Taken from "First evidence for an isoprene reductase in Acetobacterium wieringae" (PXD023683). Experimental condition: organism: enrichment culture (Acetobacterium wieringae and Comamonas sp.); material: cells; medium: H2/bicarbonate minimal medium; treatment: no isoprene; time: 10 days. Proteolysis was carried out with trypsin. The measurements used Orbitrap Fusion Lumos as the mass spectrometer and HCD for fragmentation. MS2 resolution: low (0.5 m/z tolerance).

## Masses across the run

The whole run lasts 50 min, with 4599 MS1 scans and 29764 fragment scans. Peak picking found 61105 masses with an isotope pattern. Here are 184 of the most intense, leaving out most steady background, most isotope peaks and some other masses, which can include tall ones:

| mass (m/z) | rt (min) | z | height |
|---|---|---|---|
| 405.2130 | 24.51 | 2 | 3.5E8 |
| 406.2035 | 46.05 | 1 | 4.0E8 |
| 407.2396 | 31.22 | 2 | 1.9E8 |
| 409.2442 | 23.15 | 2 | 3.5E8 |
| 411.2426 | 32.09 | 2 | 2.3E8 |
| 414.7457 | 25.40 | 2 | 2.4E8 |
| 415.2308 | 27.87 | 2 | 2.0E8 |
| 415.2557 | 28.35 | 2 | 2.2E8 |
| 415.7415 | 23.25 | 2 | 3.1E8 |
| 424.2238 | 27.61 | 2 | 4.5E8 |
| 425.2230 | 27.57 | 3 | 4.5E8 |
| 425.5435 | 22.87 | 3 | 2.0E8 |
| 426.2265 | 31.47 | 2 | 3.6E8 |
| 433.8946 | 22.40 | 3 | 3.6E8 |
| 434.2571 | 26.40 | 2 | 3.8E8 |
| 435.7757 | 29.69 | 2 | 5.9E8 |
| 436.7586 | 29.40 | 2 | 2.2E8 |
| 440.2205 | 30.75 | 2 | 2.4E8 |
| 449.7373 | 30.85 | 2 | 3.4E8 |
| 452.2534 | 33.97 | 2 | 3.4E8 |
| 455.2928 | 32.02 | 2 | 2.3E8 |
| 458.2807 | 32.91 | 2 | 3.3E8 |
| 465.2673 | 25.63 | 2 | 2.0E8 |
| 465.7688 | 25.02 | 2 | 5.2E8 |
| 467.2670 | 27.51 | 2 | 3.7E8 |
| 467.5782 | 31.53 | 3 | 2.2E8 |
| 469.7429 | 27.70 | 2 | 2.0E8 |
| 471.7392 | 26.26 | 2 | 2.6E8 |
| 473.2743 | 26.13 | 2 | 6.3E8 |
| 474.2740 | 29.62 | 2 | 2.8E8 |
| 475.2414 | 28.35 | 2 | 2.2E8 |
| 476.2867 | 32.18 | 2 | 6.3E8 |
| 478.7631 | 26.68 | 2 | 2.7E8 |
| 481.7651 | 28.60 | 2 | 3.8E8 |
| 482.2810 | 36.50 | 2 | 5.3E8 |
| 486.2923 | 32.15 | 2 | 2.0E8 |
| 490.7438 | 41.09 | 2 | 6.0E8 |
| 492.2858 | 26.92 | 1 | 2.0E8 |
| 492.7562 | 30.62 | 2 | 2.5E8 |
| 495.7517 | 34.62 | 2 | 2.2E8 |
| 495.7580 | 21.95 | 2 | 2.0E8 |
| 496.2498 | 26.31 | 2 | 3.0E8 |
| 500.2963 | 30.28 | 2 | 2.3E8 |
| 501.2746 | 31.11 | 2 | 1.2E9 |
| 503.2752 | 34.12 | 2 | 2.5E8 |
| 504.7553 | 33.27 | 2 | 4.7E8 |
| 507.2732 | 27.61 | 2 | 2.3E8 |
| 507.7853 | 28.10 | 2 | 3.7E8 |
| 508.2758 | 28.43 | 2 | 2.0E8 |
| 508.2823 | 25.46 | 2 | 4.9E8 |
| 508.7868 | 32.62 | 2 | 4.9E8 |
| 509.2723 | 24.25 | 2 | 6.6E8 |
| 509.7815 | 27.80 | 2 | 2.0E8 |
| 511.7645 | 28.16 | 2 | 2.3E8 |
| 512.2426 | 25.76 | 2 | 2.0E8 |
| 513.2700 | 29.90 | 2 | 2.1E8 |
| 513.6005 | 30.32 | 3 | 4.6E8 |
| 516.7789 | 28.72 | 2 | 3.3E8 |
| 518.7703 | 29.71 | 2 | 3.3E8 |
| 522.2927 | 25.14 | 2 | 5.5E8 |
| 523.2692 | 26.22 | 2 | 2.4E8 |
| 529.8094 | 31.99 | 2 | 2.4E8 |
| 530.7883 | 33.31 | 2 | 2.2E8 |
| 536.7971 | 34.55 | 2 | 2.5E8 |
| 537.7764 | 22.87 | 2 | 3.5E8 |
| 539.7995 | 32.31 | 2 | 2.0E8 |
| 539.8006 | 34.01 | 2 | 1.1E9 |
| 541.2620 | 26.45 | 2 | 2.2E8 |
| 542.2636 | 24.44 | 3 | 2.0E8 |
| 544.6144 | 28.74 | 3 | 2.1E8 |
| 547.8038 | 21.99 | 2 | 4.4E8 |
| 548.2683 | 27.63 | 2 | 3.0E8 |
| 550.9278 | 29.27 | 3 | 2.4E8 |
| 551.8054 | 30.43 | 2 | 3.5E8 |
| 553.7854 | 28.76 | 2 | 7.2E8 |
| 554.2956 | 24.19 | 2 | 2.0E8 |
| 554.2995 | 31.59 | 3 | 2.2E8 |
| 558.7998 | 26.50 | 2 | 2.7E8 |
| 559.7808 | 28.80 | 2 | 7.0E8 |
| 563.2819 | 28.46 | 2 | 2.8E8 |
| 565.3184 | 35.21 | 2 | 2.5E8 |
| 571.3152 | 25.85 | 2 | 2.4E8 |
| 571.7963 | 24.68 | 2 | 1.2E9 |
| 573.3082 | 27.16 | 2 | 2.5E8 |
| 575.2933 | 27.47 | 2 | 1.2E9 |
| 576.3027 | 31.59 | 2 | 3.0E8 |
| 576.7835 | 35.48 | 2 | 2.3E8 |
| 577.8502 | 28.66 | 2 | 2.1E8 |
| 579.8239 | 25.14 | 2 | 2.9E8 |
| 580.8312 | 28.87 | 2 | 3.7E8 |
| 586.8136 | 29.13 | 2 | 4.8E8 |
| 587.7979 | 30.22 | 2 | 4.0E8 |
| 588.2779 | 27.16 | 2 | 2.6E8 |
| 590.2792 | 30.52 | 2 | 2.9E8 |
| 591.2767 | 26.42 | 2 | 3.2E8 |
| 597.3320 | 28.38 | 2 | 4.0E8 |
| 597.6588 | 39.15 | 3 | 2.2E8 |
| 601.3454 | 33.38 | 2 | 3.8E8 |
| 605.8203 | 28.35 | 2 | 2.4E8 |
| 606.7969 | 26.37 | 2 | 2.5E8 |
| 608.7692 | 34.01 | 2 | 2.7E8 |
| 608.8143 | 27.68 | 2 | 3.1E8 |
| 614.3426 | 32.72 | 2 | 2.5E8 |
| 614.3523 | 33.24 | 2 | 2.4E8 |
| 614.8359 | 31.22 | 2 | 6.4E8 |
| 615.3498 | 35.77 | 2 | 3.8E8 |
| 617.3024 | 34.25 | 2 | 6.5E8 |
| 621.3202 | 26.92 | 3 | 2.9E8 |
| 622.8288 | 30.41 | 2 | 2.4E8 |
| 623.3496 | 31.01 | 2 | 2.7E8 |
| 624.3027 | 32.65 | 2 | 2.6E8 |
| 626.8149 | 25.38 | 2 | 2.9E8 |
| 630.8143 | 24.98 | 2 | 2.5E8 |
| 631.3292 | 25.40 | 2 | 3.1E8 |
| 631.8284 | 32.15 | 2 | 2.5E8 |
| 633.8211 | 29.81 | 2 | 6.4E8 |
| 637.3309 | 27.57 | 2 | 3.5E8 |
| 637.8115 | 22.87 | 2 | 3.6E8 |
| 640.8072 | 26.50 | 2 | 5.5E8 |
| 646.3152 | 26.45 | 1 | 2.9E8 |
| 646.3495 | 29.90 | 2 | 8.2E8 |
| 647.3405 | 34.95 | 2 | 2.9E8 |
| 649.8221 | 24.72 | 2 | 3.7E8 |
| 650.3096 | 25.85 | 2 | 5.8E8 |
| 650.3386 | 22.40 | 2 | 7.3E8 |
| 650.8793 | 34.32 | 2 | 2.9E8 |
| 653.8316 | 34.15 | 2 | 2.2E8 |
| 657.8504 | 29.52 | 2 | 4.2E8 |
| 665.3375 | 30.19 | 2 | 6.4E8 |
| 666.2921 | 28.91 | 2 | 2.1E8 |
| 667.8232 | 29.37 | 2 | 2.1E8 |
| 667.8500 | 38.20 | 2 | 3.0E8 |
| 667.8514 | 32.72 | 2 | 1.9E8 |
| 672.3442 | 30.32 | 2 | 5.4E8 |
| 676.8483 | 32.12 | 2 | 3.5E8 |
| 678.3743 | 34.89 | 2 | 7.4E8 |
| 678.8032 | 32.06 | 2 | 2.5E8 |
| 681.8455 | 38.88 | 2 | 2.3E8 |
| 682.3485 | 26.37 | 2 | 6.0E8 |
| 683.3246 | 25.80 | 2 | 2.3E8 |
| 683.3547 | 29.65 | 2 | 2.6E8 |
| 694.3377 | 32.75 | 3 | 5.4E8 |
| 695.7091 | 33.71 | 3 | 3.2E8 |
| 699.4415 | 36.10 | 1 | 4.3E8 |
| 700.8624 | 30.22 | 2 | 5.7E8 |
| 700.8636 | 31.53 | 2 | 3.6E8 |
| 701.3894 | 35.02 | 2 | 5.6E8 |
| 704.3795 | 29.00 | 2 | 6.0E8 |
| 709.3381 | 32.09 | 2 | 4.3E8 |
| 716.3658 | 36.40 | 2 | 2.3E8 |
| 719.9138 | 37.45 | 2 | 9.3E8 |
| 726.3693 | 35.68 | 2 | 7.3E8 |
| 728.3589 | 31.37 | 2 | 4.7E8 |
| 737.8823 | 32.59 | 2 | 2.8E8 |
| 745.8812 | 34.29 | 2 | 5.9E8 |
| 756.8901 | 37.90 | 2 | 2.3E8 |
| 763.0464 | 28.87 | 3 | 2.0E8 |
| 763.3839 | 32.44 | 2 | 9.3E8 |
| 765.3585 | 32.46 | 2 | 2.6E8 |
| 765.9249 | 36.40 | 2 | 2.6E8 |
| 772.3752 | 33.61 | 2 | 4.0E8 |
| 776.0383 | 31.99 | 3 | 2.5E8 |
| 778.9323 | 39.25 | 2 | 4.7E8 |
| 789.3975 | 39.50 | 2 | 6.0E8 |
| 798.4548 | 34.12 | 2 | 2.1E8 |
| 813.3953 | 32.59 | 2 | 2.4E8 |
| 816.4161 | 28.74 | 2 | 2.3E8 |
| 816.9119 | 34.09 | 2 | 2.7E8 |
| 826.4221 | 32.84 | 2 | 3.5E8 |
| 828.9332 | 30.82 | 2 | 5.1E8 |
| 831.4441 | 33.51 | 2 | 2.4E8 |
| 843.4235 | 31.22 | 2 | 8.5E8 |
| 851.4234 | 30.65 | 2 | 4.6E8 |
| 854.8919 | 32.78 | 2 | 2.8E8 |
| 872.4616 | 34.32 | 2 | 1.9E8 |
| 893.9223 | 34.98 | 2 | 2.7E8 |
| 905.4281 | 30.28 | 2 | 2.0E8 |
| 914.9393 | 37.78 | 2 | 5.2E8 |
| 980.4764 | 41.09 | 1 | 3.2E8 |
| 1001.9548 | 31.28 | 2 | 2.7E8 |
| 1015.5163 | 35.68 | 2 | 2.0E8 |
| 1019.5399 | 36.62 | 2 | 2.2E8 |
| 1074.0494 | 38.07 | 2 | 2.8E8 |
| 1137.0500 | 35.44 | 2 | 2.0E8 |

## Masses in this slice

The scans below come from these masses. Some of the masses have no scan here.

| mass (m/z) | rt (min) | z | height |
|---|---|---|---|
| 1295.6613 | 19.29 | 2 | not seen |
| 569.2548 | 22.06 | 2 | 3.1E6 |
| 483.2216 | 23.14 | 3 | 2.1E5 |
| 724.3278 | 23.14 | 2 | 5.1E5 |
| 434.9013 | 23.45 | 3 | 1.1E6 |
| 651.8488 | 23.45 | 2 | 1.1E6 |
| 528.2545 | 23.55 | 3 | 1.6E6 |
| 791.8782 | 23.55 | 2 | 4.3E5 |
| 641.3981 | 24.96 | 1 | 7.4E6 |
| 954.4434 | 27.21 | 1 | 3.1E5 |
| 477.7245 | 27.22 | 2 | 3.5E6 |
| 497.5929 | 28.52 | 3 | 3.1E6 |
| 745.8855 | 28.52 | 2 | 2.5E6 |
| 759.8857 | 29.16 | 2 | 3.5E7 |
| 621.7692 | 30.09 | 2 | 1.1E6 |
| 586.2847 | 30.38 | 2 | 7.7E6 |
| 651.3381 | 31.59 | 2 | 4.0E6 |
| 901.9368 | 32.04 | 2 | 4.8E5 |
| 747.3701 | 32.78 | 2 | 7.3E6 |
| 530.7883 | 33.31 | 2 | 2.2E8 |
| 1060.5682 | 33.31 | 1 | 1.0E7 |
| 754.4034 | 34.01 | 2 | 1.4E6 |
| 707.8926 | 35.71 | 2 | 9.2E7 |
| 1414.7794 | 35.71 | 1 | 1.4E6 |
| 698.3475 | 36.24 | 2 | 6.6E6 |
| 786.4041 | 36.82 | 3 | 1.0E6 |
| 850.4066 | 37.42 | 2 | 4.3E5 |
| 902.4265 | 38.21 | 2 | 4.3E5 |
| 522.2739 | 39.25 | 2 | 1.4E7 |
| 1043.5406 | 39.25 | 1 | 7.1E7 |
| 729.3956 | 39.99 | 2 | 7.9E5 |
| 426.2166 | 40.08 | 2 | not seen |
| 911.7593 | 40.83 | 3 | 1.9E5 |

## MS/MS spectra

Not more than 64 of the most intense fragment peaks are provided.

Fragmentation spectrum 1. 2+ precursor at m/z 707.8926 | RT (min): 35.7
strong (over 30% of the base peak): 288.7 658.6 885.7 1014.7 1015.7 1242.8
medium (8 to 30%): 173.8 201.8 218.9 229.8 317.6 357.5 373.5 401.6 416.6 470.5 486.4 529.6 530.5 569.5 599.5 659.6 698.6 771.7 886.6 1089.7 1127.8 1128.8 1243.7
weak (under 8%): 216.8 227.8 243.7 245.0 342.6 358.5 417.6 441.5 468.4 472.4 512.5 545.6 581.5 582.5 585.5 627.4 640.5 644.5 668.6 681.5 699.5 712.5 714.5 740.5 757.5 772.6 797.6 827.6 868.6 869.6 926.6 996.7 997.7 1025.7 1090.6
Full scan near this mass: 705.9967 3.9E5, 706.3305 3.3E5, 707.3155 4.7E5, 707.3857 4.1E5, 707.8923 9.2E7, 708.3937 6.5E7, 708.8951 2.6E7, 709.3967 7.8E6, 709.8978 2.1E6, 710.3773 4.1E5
Putative peptide: TADIENIEIVVAK
Match probability: 99%
Explained peaks:
373.5 → a4
416.6 → y4
417.6 → y4 isotope
512.5 → b5-H2O
529.6 → y5
627.4 → b6-NH3
640.5 → y6-H2O
644.5 → b6
658.6 → y6
659.6 → y6 isotope
740.5 → b7-NH3
757.5 → b7
771.7 → y7
772.6 → y7 isotope
885.7 → y8
886.6 → b8
996.7 → y9-H2O
997.7 → y9-NH3
1014.7 → y9
1015.7 → y9 isotope
1127.8 → y10
1128.8 → y10 isotope
1242.8 → y11
1243.7 → y11 isotope

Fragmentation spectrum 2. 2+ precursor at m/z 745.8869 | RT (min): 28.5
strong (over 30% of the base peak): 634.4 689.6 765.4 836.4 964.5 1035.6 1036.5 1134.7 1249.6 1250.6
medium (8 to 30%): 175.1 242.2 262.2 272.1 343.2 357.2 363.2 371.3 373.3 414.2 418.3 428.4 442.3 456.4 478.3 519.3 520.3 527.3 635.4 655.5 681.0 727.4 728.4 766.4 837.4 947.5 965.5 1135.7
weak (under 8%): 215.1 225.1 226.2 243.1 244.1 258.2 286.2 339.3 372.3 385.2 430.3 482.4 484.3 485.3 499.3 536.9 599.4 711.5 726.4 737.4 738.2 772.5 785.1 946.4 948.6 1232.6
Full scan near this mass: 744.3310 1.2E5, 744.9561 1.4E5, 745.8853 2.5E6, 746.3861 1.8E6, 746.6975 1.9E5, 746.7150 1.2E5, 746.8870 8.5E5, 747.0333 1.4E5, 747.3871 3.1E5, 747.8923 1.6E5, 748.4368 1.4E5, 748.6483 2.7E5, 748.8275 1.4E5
Putative peptide: LKDVAQAMGVDTSR
Match probability: 99%
Explained peaks:
175.1 → y1
225.1 → b2-NH3
242.2 → b2
262.2 → y2
339.3 → b3-H2O
357.2 → b3
363.2 → y3
428.4 → a4
456.4 → b4
478.3 → y4
499.3 → a5
527.3 → b5
634.4 → y6
635.4 → y6 isotope
655.5 → b6
689.6 → y13++
726.4 → b7
765.4 → y7
766.4 → y7 isotope
836.4 → y8
837.4 → y8 isotope
946.4 → y9-H2O
947.5 → y9-NH3
948.6 → y9-NH3 isotope
964.5 → y9
965.5 → y9 isotope
1035.6 → y10
1036.5 → y10 isotope
1134.7 → y11
1135.7 → y11 isotope
1232.6 → y12-NH3
1249.6 → y12
1250.6 → y12 isotope

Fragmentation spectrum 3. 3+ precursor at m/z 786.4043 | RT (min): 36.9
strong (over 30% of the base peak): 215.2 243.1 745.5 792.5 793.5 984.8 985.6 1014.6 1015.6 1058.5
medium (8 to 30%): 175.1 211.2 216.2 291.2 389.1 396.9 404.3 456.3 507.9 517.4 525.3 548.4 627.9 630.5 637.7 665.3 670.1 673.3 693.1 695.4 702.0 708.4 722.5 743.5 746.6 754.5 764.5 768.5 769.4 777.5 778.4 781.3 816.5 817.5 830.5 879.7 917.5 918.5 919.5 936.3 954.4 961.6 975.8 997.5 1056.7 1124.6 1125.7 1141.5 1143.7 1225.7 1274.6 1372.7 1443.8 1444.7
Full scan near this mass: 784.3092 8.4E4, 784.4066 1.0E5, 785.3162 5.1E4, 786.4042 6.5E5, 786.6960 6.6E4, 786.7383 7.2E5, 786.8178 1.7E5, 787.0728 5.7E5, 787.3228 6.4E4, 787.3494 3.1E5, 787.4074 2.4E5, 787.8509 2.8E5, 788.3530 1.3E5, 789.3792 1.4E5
Putative peptide: ELFPLADKANDEPTADLLTQR
Match probability: 99%
Explained peaks:
175.1 → y1
215.2 → a2
243.1 → b2
404.3 → y3
507.9 → y9++
517.4 → y4
630.5 → y5
722.5 → y13++
743.5 → y20+++
745.5 → y6
746.6 → y6 isotope
768.5 → b7-H2O
777.5 → y14-H2O++
816.5 → y7
817.5 → y7 isotope
879.7 → y16++
917.5 → y8
918.5 → y8 isotope
936.3 → y17++
984.8 → y18++
1014.6 → y9
1015.6 → y9 isotope
1058.5 → y19++
1143.7 → y10
1372.7 → y12
1443.8 → y13
1444.7 → y13 isotope

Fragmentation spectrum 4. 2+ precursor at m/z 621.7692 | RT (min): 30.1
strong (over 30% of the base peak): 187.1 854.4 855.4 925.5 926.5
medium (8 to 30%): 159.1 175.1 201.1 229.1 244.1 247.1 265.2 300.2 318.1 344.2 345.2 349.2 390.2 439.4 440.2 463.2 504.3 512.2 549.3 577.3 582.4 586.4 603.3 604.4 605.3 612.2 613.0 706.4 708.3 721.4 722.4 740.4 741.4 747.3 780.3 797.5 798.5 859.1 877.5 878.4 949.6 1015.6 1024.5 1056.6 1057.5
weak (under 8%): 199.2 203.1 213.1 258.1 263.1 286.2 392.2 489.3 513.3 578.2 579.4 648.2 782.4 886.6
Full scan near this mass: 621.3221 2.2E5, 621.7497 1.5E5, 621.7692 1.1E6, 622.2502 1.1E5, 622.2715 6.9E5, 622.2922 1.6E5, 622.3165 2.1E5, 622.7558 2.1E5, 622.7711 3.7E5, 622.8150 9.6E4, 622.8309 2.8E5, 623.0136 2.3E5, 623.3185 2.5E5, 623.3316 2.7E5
Putative peptide: GEMAGGPMYAMK
Match probability: 99%
Explained peaks:
159.1 → a2
187.1 → b2
300.2 → b3-H2O
318.1 → b3
349.2 → y3
512.2 → y4
613.0 → p-H2O++
740.4 → y6
797.5 → y7
798.5 → y7 isotope
854.4 → y8
855.4 → y8 isotope
925.5 → y9
926.5 → y9 isotope
1056.6 → y10
1057.5 → y10 isotope

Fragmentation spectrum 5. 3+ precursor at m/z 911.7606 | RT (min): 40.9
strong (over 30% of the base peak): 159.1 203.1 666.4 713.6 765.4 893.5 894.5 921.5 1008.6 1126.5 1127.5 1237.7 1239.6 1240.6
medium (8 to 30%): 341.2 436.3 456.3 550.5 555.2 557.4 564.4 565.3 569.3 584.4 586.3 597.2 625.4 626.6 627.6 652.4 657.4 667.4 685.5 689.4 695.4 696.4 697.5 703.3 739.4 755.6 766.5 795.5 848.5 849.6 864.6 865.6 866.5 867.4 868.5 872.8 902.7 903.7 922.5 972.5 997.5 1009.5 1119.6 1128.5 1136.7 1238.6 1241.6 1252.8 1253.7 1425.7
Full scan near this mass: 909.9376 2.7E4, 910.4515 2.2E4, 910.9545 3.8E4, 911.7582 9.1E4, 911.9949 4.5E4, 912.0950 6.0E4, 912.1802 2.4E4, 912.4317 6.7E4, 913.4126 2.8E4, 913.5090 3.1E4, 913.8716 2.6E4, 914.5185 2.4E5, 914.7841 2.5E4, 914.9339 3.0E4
Putative peptide: AGWVEHDAMEIWATQSGVVTEAMSK
Match probability: 99%
Explained peaks:
159.1 → immonium W
436.3 → y4
565.3 → y5
652.4 → a6
666.4 → y6
713.6 → b12++
765.4 → y7
766.5 → y7 isotope
795.5 → b7 or y15-H2O++
848.5 → b8-H2O
864.6 → y8
866.5 → b8
921.5 → y9
922.5 → y9 isotope
997.5 → b9
1008.6 → y10
1009.5 → y10 isotope
1119.6 → y11-NH3
1126.5 → b10
1127.5 → b10 isotope
1136.7 → y11
1237.7 → y12
1238.6 → y12 isotope
1239.6 → b11
1240.6 → b11 isotope
1425.7 → b12

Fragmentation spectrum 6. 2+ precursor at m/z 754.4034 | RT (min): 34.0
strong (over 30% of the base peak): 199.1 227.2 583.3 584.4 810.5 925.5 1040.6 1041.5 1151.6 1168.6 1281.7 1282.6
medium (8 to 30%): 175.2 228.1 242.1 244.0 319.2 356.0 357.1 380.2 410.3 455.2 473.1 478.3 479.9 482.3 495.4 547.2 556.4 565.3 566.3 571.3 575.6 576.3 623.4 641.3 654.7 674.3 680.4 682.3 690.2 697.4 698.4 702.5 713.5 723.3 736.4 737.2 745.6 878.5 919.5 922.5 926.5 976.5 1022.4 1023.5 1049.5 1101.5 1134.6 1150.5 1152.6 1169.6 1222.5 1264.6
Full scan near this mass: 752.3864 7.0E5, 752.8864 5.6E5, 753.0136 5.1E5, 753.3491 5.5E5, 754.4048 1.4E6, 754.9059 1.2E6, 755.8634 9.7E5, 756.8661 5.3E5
Putative peptide: ILLQDDLNTYTAK
Match probability: 99%
Explained peaks:
199.1 → a2
227.2 → b2
319.2 → y3
482.3 → y4
565.3 → y5-H2O or b5-H2O
583.3 → y5
680.4 → b6-H2O or y6-NH3
697.4 → y6
745.6 → p-H2O++
810.5 → y7
925.5 → y8
926.5 → y8 isotope
1040.6 → y9
1041.5 → y9 isotope
1151.6 → y10-NH3
1152.6 → y10-NH3 isotope
1168.6 → y10
1169.6 → y10 isotope
1264.6 → y11-NH3
1281.7 → y11
1282.6 → y11 isotope

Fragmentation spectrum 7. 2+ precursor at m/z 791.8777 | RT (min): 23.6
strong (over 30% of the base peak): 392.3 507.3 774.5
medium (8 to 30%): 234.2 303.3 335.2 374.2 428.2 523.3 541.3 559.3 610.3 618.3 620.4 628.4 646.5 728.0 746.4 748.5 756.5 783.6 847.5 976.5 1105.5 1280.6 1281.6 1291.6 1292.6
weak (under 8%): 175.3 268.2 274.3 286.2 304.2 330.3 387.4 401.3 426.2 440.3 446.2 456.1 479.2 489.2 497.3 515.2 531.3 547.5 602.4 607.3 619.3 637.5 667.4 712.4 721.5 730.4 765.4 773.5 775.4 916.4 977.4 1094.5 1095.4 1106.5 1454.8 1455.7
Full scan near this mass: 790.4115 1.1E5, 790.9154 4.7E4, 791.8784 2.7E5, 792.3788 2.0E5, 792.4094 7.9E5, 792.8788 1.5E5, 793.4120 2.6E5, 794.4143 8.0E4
Putative peptide: KYWEETKAEDQR
Match probability: 98%
Explained peaks:
175.3 → y1
274.3 → b2-H2O
286.2 → y2-NH3
303.3 → y2
401.3 → y3-NH3
547.5 → y4
607.3 → b4
618.3 → y5
619.3 → y5 isotope
646.5 → y10++
728.0 → y11++
746.4 → y6
847.5 → y7
976.5 → y8
977.4 → y8 isotope
1105.5 → y9
1106.5 → y9 isotope
1280.6 → b10
1281.6 → b10 isotope
1291.6 → y10
1292.6 → y10 isotope
1454.8 → y11
1455.7 → y11 isotope

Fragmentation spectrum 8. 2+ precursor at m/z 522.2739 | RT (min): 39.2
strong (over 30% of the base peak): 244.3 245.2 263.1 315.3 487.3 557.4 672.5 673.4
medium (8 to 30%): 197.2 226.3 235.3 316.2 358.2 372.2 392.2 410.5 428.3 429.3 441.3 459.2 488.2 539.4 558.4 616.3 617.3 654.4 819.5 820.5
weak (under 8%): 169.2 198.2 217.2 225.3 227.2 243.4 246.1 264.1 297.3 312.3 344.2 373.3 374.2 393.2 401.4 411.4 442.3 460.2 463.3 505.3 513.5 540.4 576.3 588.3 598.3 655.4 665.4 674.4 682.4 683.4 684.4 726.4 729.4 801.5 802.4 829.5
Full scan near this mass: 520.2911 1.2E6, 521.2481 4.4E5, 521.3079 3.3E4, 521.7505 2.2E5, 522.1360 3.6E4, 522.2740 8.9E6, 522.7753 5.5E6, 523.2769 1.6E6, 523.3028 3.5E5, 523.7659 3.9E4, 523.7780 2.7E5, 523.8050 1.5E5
Putative peptide: (pyro)-QLFDEIAPK
Match probability: 99%
Explained peaks:
197.2 → a2
225.3 → b2
226.3 → y2-H2O
244.3 → y2
297.3 → y3-H2O
315.3 → y3
344.2 → a3
372.2 → b3
373.3 → b3 isotope
410.5 → y7++
428.3 → y4
429.3 → y4 isotope
459.2 → a4
487.3 → b4
488.2 → b4 isotope
539.4 → y5-H2O
557.4 → y5
558.4 → y5 isotope
588.3 → a5
598.3 → b5-H2O
616.3 → b5
617.3 → b5 isotope
654.4 → y6-H2O
672.5 → y6
673.4 → y6 isotope
729.4 → b6
801.5 → y7-H2O
819.5 → y7
820.5 → y7 isotope

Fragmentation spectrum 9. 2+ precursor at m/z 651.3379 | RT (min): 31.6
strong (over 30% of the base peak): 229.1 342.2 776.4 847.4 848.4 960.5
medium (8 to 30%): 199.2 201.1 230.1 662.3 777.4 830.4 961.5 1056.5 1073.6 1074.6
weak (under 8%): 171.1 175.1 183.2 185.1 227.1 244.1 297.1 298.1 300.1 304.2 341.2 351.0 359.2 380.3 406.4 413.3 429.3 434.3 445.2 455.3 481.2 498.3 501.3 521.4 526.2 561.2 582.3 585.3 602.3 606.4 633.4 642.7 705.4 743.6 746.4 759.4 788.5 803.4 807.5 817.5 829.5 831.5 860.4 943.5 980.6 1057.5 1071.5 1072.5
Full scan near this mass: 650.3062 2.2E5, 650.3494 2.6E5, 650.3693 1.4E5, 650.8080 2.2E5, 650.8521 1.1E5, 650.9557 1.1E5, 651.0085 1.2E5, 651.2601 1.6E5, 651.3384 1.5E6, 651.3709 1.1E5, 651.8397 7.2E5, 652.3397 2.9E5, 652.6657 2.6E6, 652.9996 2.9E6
Putative peptide: DLLLANTQEER
Match probability: 99%
Explained peaks:
175.1 → y1
201.1 → a2
229.1 → b2
304.2 → y2
342.2 → b3
455.3 → b4
561.2 → y4
662.3 → y5
759.4 → y6-NH3
776.4 → y6
777.4 → y6 isotope
829.5 → y7-H2O
830.4 → y7-NH3
831.5 → y7-NH3 isotope
847.4 → y7
848.4 → y7 isotope
943.5 → y8-NH3
960.5 → y8
961.5 → y8 isotope
980.6 → b9-H2O
1056.5 → y9-NH3
1057.5 → y9-NH3 isotope
1073.6 → y9
1074.6 → y9 isotope

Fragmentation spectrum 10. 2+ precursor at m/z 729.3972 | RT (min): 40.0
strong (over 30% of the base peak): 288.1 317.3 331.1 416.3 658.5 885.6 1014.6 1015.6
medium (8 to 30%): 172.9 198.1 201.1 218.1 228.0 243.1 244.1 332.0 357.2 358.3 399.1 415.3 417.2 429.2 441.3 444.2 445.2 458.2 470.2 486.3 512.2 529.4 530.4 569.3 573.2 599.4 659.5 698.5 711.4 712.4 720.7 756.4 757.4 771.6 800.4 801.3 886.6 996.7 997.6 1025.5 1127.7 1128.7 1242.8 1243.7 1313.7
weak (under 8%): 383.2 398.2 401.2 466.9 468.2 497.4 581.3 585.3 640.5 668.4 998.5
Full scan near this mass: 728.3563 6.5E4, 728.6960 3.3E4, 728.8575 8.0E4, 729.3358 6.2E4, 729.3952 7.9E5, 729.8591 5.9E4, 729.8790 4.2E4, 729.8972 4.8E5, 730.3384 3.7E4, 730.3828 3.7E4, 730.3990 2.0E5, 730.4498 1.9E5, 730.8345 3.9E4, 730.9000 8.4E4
Against scan 1, the neutral mass is about 43.01 Da heavier. Recurring here: scan 1's y4, y5, y6, y7, y8, y9, y10 and y11. Shifted by that mass: scan 1's b7 to 800.4.
Putative peptide: (carb)-TADIENIEIVVAK
Match probability: 90%
Explained peaks:
198.1 → b2-H2O
201.1 → y2-NH3
218.1 → y2
317.3 → y3
331.1 → b3
416.3 → y4
417.2 → y4 isotope
444.2 → b4
529.4 → y5
530.4 → y5 isotope
573.2 → b5
640.5 → y6-H2O
658.5 → y6
659.5 → y6 isotope
720.7 → p-H2O++
771.6 → y7
800.4 → b7
801.3 → b7 isotope
885.6 → y8
886.6 → y8 isotope
996.7 → y9-H2O
997.6 → y9-NH3
998.5 → y9-NH3 isotope
1014.6 → y9
1015.6 → y9 isotope
1025.5 → b9-NH3
1127.7 → y10
1128.7 → y10 isotope
1242.8 → y11
1243.7 → y11 isotope
1313.7 → y12

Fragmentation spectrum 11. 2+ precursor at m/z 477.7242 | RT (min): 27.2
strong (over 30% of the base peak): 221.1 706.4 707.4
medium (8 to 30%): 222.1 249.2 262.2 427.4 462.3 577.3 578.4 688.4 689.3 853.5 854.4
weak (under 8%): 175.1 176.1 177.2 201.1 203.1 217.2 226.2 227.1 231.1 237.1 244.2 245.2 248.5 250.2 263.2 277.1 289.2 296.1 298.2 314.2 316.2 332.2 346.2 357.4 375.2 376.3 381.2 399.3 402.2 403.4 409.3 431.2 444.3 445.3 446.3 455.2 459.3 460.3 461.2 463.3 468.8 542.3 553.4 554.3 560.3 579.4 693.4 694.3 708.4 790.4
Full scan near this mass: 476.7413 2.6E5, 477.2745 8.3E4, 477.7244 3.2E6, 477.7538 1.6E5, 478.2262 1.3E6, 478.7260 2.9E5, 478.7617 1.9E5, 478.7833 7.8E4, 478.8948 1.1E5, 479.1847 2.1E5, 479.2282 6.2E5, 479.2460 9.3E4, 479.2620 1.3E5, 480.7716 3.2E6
Putative peptide: TFEDSLDK
Match probability: 99%
Explained peaks:
221.1 → a2
231.1 → b2-H2O
244.2 → y2-H2O
245.2 → y2-NH3
249.2 → b2
262.2 → y2
375.2 → y3
376.3 → y3 isotope
427.4 → y7++
444.3 → y4-H2O
445.3 → y4-NH3
462.3 → y4
463.3 → y4 isotope
468.8 → p-H2O++
560.3 → y5-NH3
577.3 → y5
578.4 → y5 isotope
688.4 → y6-H2O
693.4 → b6
706.4 → y6
707.4 → y6 isotope
853.5 → y7
854.4 → y7 isotope

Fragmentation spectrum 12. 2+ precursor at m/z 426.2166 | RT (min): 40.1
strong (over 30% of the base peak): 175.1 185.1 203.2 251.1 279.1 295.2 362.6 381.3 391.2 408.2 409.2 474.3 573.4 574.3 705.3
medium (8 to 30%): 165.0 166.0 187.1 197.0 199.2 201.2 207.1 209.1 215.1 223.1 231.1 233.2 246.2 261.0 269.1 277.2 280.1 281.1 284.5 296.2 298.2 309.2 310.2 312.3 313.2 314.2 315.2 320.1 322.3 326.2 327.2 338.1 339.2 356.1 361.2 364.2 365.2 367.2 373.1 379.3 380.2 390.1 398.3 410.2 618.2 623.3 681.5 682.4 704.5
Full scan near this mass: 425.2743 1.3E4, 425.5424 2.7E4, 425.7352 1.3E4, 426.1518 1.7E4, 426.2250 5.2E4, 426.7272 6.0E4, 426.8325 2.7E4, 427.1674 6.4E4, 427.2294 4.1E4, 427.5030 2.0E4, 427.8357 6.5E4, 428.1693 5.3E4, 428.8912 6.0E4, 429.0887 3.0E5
Putative peptide: no reliable match

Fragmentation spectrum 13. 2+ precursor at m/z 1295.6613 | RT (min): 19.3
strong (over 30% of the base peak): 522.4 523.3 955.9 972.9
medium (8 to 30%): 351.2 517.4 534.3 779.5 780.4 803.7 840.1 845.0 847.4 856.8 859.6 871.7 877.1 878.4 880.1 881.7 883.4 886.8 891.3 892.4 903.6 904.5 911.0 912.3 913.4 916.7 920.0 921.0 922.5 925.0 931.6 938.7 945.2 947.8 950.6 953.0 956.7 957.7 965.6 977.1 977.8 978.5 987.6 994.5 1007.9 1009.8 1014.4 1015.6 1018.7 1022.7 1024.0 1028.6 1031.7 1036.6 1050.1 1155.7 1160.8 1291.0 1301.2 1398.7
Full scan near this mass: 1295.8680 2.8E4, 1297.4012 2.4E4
Putative peptide: not identified

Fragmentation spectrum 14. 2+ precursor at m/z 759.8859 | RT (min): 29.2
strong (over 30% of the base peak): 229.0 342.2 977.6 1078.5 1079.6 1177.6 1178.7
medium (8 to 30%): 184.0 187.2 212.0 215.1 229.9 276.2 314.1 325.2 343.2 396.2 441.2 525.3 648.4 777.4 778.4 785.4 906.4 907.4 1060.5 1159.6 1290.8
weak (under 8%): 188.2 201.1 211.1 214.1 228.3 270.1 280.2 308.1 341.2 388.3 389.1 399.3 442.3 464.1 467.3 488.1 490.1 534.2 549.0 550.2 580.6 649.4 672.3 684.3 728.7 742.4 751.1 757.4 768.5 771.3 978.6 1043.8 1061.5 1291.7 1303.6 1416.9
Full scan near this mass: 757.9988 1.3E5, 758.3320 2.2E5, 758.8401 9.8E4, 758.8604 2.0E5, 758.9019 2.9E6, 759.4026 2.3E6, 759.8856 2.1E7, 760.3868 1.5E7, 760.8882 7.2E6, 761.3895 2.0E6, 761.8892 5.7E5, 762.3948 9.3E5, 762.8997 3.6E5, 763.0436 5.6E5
Putative peptide: NNLVTAEEGTTLEK
Match probability: 99%
Explained peaks:
201.1 → a2
211.1 → b2-H2O
212.0 → b2-NH3
229.0 → b2
276.2 → y2
314.1 → a3
325.2 → b3-NH3
342.2 → b3
441.2 → b4
525.3 → b5-NH3
648.4 → y6
649.4 → y6 isotope
742.4 → b7
777.4 → y7
778.4 → y7 isotope
906.4 → y8
907.4 → y8 isotope
977.6 → y9
978.6 → y9 isotope
1060.5 → y10-H2O
1078.5 → y10
1079.6 → y10 isotope
1159.6 → y11-H2O
1177.6 → y11
1290.8 → y12
1291.7 → y12 isotope

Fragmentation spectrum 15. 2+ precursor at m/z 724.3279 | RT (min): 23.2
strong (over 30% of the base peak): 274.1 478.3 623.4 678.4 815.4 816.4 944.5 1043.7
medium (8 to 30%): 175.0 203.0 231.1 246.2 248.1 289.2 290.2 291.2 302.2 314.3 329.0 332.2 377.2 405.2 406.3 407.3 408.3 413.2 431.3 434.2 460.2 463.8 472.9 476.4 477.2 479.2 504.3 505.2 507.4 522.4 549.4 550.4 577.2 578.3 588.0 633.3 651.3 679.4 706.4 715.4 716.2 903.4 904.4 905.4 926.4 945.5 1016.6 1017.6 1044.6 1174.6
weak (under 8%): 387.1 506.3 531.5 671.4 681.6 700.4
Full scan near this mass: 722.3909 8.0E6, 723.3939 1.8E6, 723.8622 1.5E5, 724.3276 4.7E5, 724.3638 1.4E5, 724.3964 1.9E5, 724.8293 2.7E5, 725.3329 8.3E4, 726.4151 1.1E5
Putative peptide: SDAMVEHEATTTR
Match probability: 99%
Explained peaks:
203.0 → b2
246.2 → a3
274.1 → b3
377.2 → y3
387.1 → b4-H2O
405.2 → b4
408.3 → y7++
472.9 → y8++
476.4 → a5
478.3 → y4
479.2 → y4 isotope
504.3 → b5
522.4 → y9++
531.5 → y5-H2O
549.4 → y5
550.4 → y5 isotope
588.0 → y10++
623.4 → y11++
633.3 → b6
678.4 → y6
679.4 → y6 isotope
715.4 → p-H2O++
815.4 → y7
816.4 → y7 isotope
926.4 → y8-H2O
944.5 → y8
945.5 → y8 isotope
1043.7 → y9
1044.6 → y9 isotope
1174.6 → y10

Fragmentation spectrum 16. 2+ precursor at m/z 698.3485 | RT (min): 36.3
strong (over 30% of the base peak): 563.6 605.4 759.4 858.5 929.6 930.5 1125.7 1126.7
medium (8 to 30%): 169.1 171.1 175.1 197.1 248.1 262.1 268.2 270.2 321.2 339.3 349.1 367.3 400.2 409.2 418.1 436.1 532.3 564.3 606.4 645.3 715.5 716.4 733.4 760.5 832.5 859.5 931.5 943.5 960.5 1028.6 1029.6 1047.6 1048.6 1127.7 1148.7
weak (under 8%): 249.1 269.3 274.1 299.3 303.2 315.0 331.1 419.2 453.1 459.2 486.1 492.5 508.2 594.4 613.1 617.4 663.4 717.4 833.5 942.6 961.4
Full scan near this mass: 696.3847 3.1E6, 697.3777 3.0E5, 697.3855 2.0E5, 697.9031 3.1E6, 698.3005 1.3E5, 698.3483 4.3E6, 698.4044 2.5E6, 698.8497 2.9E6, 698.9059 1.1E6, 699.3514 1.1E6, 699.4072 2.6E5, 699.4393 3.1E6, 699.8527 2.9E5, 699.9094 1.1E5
Putative peptide: (carb)-GFTSQVQPVFDK
Match probability: 85%
Explained peaks:
248.1 → b2
262.1 → y2
321.2 → a3
331.1 → b3-H2O
349.1 → b3
367.3 → y6++
409.2 → y3
418.1 → b4-H2O
436.1 → b4
508.2 → y4
605.4 → y5
606.4 → y5 isotope
645.3 → b6-H2O
663.4 → b6
716.4 → y6-NH3
717.4 → y6-NH3 isotope
733.4 → y6
832.5 → y7
833.5 → y7 isotope
942.6 → y8-H2O
943.5 → y8-NH3
960.5 → y8
961.4 → y8 isotope
1047.6 → y9
1048.6 → y9 isotope
1148.7 → y10

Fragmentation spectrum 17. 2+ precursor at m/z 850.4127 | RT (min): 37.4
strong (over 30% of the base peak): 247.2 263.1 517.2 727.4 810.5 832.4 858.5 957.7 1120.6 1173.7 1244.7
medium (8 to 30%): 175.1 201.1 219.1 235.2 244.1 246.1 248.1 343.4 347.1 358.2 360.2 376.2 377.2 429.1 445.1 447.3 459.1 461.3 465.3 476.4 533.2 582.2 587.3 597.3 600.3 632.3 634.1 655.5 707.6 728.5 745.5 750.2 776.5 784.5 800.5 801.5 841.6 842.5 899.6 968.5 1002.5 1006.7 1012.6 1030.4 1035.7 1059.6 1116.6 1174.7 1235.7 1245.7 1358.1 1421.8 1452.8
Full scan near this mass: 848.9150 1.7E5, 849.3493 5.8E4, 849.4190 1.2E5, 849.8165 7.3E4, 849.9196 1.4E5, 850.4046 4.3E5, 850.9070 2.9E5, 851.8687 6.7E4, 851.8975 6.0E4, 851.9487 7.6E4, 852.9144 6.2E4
Putative peptide: YDGEDYVLIDTAGLR
Match probability: 99%
Explained peaks:
175.1 → y1
447.3 → b4-H2O
465.3 → b4
517.2 → y5
632.3 → y6
745.5 → y7
841.6 → p-H2O++
842.5 → b7
858.5 → y8
957.7 → y9
1120.6 → y10
1235.7 → y11
1421.8 → y13

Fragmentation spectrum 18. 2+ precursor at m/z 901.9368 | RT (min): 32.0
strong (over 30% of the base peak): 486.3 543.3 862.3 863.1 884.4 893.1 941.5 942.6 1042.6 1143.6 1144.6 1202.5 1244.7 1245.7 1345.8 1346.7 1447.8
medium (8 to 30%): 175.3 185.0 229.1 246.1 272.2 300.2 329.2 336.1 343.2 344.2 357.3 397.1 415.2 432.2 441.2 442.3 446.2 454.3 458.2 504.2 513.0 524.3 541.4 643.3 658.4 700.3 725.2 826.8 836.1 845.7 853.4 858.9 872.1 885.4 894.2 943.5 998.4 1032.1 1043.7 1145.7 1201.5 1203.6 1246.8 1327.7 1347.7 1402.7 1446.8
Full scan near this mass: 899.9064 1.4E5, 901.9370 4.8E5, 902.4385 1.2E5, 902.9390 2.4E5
Putative peptide: NGGQTTTTTPWDTVAPR
Match probability: 99%
Explained peaks:
175.3 → y1
229.1 → b3
272.2 → y2
329.2 → a4
343.2 → y3
357.3 → b4
441.2 → b5-NH3
442.3 → y4
458.2 → b5
513.0 → y9-H2O++
541.4 → b6-H2O
543.3 → y5
643.3 → b7-NH3
658.4 → y6
836.1 → y16-H2O++
862.3 → b9
893.1 → p-H2O++
941.5 → y8
942.6 → y8 isotope
1042.6 → y9
1043.7 → y9 isotope
1143.6 → y10
1144.6 → y10 isotope
1244.7 → y11
1245.7 → y11 isotope
1327.7 → y12-H2O
1345.8 → y12
1346.7 → y12 isotope
1446.8 → y13

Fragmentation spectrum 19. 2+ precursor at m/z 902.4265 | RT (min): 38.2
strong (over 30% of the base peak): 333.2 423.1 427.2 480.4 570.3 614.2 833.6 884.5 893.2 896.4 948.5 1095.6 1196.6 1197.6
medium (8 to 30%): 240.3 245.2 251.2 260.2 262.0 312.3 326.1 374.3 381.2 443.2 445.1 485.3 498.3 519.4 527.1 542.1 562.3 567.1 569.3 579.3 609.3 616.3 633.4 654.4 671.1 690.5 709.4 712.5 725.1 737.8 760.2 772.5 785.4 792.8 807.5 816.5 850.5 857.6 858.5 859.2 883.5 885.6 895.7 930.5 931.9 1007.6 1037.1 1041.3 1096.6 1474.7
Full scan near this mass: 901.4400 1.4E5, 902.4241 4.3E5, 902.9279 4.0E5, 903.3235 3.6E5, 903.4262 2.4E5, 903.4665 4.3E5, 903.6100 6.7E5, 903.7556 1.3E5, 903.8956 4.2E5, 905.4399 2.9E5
Putative peptide: ESLDYTFDTVNQMIK
Match probability: 99%
Explained peaks:
260.2 → y2
312.3 → b3-H2O
374.3 → y3-NH3
427.2 → b4-H2O
445.1 → b4
519.4 → y4
616.3 → y5-NH3
633.4 → y5
709.4 → b6
737.8 → y12++
816.5 → y7-NH3
833.6 → y7
893.2 → p-H2O++
930.5 → y8-H2O
948.5 → y8
1095.6 → y9
1096.6 → y9 isotope
1196.6 → y10
1197.6 → y10 isotope
1474.7 → y12

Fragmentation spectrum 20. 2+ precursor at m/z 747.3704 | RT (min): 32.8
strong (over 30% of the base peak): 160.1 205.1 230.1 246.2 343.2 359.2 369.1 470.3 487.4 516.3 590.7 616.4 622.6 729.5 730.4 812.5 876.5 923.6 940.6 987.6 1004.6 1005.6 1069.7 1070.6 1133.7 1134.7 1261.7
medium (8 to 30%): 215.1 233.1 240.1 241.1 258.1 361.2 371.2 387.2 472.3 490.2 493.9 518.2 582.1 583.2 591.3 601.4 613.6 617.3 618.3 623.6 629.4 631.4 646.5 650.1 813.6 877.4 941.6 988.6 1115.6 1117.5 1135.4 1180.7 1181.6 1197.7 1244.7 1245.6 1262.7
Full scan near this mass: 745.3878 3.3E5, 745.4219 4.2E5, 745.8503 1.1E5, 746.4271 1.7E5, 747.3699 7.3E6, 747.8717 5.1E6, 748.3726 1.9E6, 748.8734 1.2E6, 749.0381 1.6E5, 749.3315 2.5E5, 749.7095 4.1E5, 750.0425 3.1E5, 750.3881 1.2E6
Putative peptide: MTQEQM(ox)LEQIVK
Match probability: 99%
Explained peaks:
205.1 → a2
215.1 → b2-H2O
233.1 → b2
246.2 → y2
343.2 → b3-H2O
359.2 → y3
361.2 → b3
472.3 → b4-H2O
487.4 → y4
490.2 → b4
601.4 → b5-NH3
616.4 → y5
617.3 → y5 isotope
618.3 → b5
631.4 → y10++
729.5 → y6
730.4 → y6 isotope
876.5 → y7
877.4 → y7 isotope
1004.6 → y8
1005.6 → y8 isotope
1115.6 → y9-H2O
1117.5 → b9-H2O
1133.7 → y9
1134.7 → y9 isotope
1135.4 → b9
1244.7 → y10-NH3
1245.6 → y10-NH3 isotope
1261.7 → y10
1262.7 → y10 isotope

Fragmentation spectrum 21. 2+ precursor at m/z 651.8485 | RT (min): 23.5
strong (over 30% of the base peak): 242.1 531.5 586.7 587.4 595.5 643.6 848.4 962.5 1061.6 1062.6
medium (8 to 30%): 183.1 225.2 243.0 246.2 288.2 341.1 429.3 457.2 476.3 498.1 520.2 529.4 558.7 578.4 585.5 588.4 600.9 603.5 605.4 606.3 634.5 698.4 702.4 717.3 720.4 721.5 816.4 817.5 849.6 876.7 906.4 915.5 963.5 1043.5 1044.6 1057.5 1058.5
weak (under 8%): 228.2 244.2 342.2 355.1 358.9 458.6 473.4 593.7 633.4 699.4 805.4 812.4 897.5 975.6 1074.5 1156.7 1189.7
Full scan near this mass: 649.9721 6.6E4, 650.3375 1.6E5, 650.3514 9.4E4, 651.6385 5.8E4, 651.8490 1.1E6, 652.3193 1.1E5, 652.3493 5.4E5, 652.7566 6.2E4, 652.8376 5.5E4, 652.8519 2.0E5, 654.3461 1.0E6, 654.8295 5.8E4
Putative peptide: IQVNKDETEVK
Match probability: 99%
Explained peaks:
225.2 → b2-NH3
228.2 → y2-H2O
242.1 → b2
246.2 → y2
341.1 → b3
476.3 → y4
529.4 → b9++
531.5 → y9++
595.5 → y10++
605.4 → y5
698.4 → b6
720.4 → y6
721.5 → y6 isotope
848.4 → y7
849.6 → y7 isotope
962.5 → y8
963.5 → y8 isotope
1044.6 → y9-NH3
1057.5 → b9
1058.5 → b9 isotope
1061.6 → y9
1062.6 → y9 isotope
1156.7 → b10
1189.7 → y10

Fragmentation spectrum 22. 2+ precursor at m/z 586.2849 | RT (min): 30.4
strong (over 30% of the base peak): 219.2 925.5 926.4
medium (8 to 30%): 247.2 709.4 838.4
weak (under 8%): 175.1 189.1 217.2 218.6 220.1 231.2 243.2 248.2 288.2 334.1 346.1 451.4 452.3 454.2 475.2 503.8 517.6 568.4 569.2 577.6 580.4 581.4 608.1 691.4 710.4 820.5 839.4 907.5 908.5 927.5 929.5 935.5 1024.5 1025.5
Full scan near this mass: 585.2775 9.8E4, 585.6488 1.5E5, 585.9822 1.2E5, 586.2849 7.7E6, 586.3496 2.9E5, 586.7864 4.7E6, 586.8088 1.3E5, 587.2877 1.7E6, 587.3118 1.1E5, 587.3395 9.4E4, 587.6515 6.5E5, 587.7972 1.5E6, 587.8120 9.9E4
Putative peptide: FVSEEEYLR
Match probability: 99%
Explained peaks:
175.1 → y1
219.2 → a2
247.2 → b2
288.2 → y2
451.4 → y3
452.3 → y3 isotope
580.4 → y4
581.4 → y4 isotope
709.4 → y5
710.4 → y5 isotope
838.4 → y6
839.4 → y6 isotope
907.5 → y7-H2O
925.5 → y7
926.4 → y7 isotope
1024.5 → y8
1025.5 → y8 isotope

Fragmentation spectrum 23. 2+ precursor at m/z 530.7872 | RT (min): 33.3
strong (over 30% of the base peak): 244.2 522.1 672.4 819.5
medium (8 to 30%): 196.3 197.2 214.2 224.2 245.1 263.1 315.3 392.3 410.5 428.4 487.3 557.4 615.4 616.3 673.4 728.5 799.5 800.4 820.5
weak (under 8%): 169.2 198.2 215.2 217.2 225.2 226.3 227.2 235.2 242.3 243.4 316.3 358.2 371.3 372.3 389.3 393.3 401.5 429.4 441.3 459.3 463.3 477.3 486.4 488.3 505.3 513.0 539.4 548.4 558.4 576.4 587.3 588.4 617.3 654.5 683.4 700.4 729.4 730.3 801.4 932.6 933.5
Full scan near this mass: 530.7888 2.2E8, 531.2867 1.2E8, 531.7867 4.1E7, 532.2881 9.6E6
Against scan 8, this peptide measures about 17.03 Da heavier. The peaks in common include scan 8's y2, y3, y4, y5, y6, y7 and y7++. Moved by the same mass: that scan's b2 to 242.3, b3 to 389.3.
Putative peptide: QLFDEIAPK
Match probability: 99%
Explained peaks:
214.2 → a2
224.2 → b2-H2O
226.3 → y2-H2O
242.3 → b2
244.2 → y2
315.3 → y3
371.3 → b3-H2O
372.3 → b3-NH3
389.3 → b3
410.5 → y7++
428.4 → y4
486.4 → b4-H2O
487.3 → b4-NH3
488.3 → b4-NH3 isotope
522.1 → p-H2O++
539.4 → y5-H2O
557.4 → y5
558.4 → y5 isotope
615.4 → b5-H2O
654.5 → y6-H2O
672.4 → y6
673.4 → y6 isotope
728.5 → b6-H2O
799.5 → b7-H2O
819.5 → y7
820.5 → y7 isotope
932.6 → y8
933.5 → y8 isotope

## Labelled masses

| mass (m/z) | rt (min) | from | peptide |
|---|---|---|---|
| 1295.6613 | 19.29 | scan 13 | unlabelled |
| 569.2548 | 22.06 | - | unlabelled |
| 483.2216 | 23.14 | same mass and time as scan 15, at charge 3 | SDAMVEHEATTTR |
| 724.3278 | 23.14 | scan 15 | SDAMVEHEATTTR |
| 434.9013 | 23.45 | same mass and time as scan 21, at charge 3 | IQVNKDETEVK |
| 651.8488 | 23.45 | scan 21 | IQVNKDETEVK |
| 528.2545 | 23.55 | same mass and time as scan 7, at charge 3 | KYWEETKAEDQR |
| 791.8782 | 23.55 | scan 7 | KYWEETKAEDQR |
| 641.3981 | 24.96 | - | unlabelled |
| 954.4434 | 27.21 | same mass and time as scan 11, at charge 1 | TFEDSLDK |
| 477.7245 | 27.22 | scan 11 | TFEDSLDK |
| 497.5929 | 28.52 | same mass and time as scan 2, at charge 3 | LKDVAQAMGVDTSR |
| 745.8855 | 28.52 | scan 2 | LKDVAQAMGVDTSR |
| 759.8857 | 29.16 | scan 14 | NNLVTAEEGTTLEK |
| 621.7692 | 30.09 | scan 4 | GEMAGGPMYAMK |
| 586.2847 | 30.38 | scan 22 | FVSEEEYLR |
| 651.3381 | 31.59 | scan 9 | DLLLANTQEER |
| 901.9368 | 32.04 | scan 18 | NGGQTTTTTPWDTVAPR |
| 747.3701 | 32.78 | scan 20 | MTQEQM(ox)LEQIVK |
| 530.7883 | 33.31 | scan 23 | QLFDEIAPK |
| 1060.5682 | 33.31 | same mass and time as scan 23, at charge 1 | QLFDEIAPK |
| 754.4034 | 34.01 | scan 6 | ILLQDDLNTYTAK |
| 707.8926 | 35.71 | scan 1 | TADIENIEIVVAK |
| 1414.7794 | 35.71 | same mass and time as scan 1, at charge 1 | TADIENIEIVVAK |
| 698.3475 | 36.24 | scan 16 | (carb)-GFTSQVQPVFDK |
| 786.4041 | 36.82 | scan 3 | ELFPLADKANDEPTADLLTQR |
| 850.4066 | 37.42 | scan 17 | YDGEDYVLIDTAGLR |
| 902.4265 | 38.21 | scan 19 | ESLDYTFDTVNQMIK |
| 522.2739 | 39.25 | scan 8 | (pyro)-QLFDEIAPK |
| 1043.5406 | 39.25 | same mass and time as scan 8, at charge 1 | (pyro)-QLFDEIAPK |
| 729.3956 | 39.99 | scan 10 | (carb)-TADIENIEIVVAK |
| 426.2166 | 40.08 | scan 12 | unlabelled |
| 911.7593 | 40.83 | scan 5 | AGWVEHDAMEIWATQSGVVTEAMSK |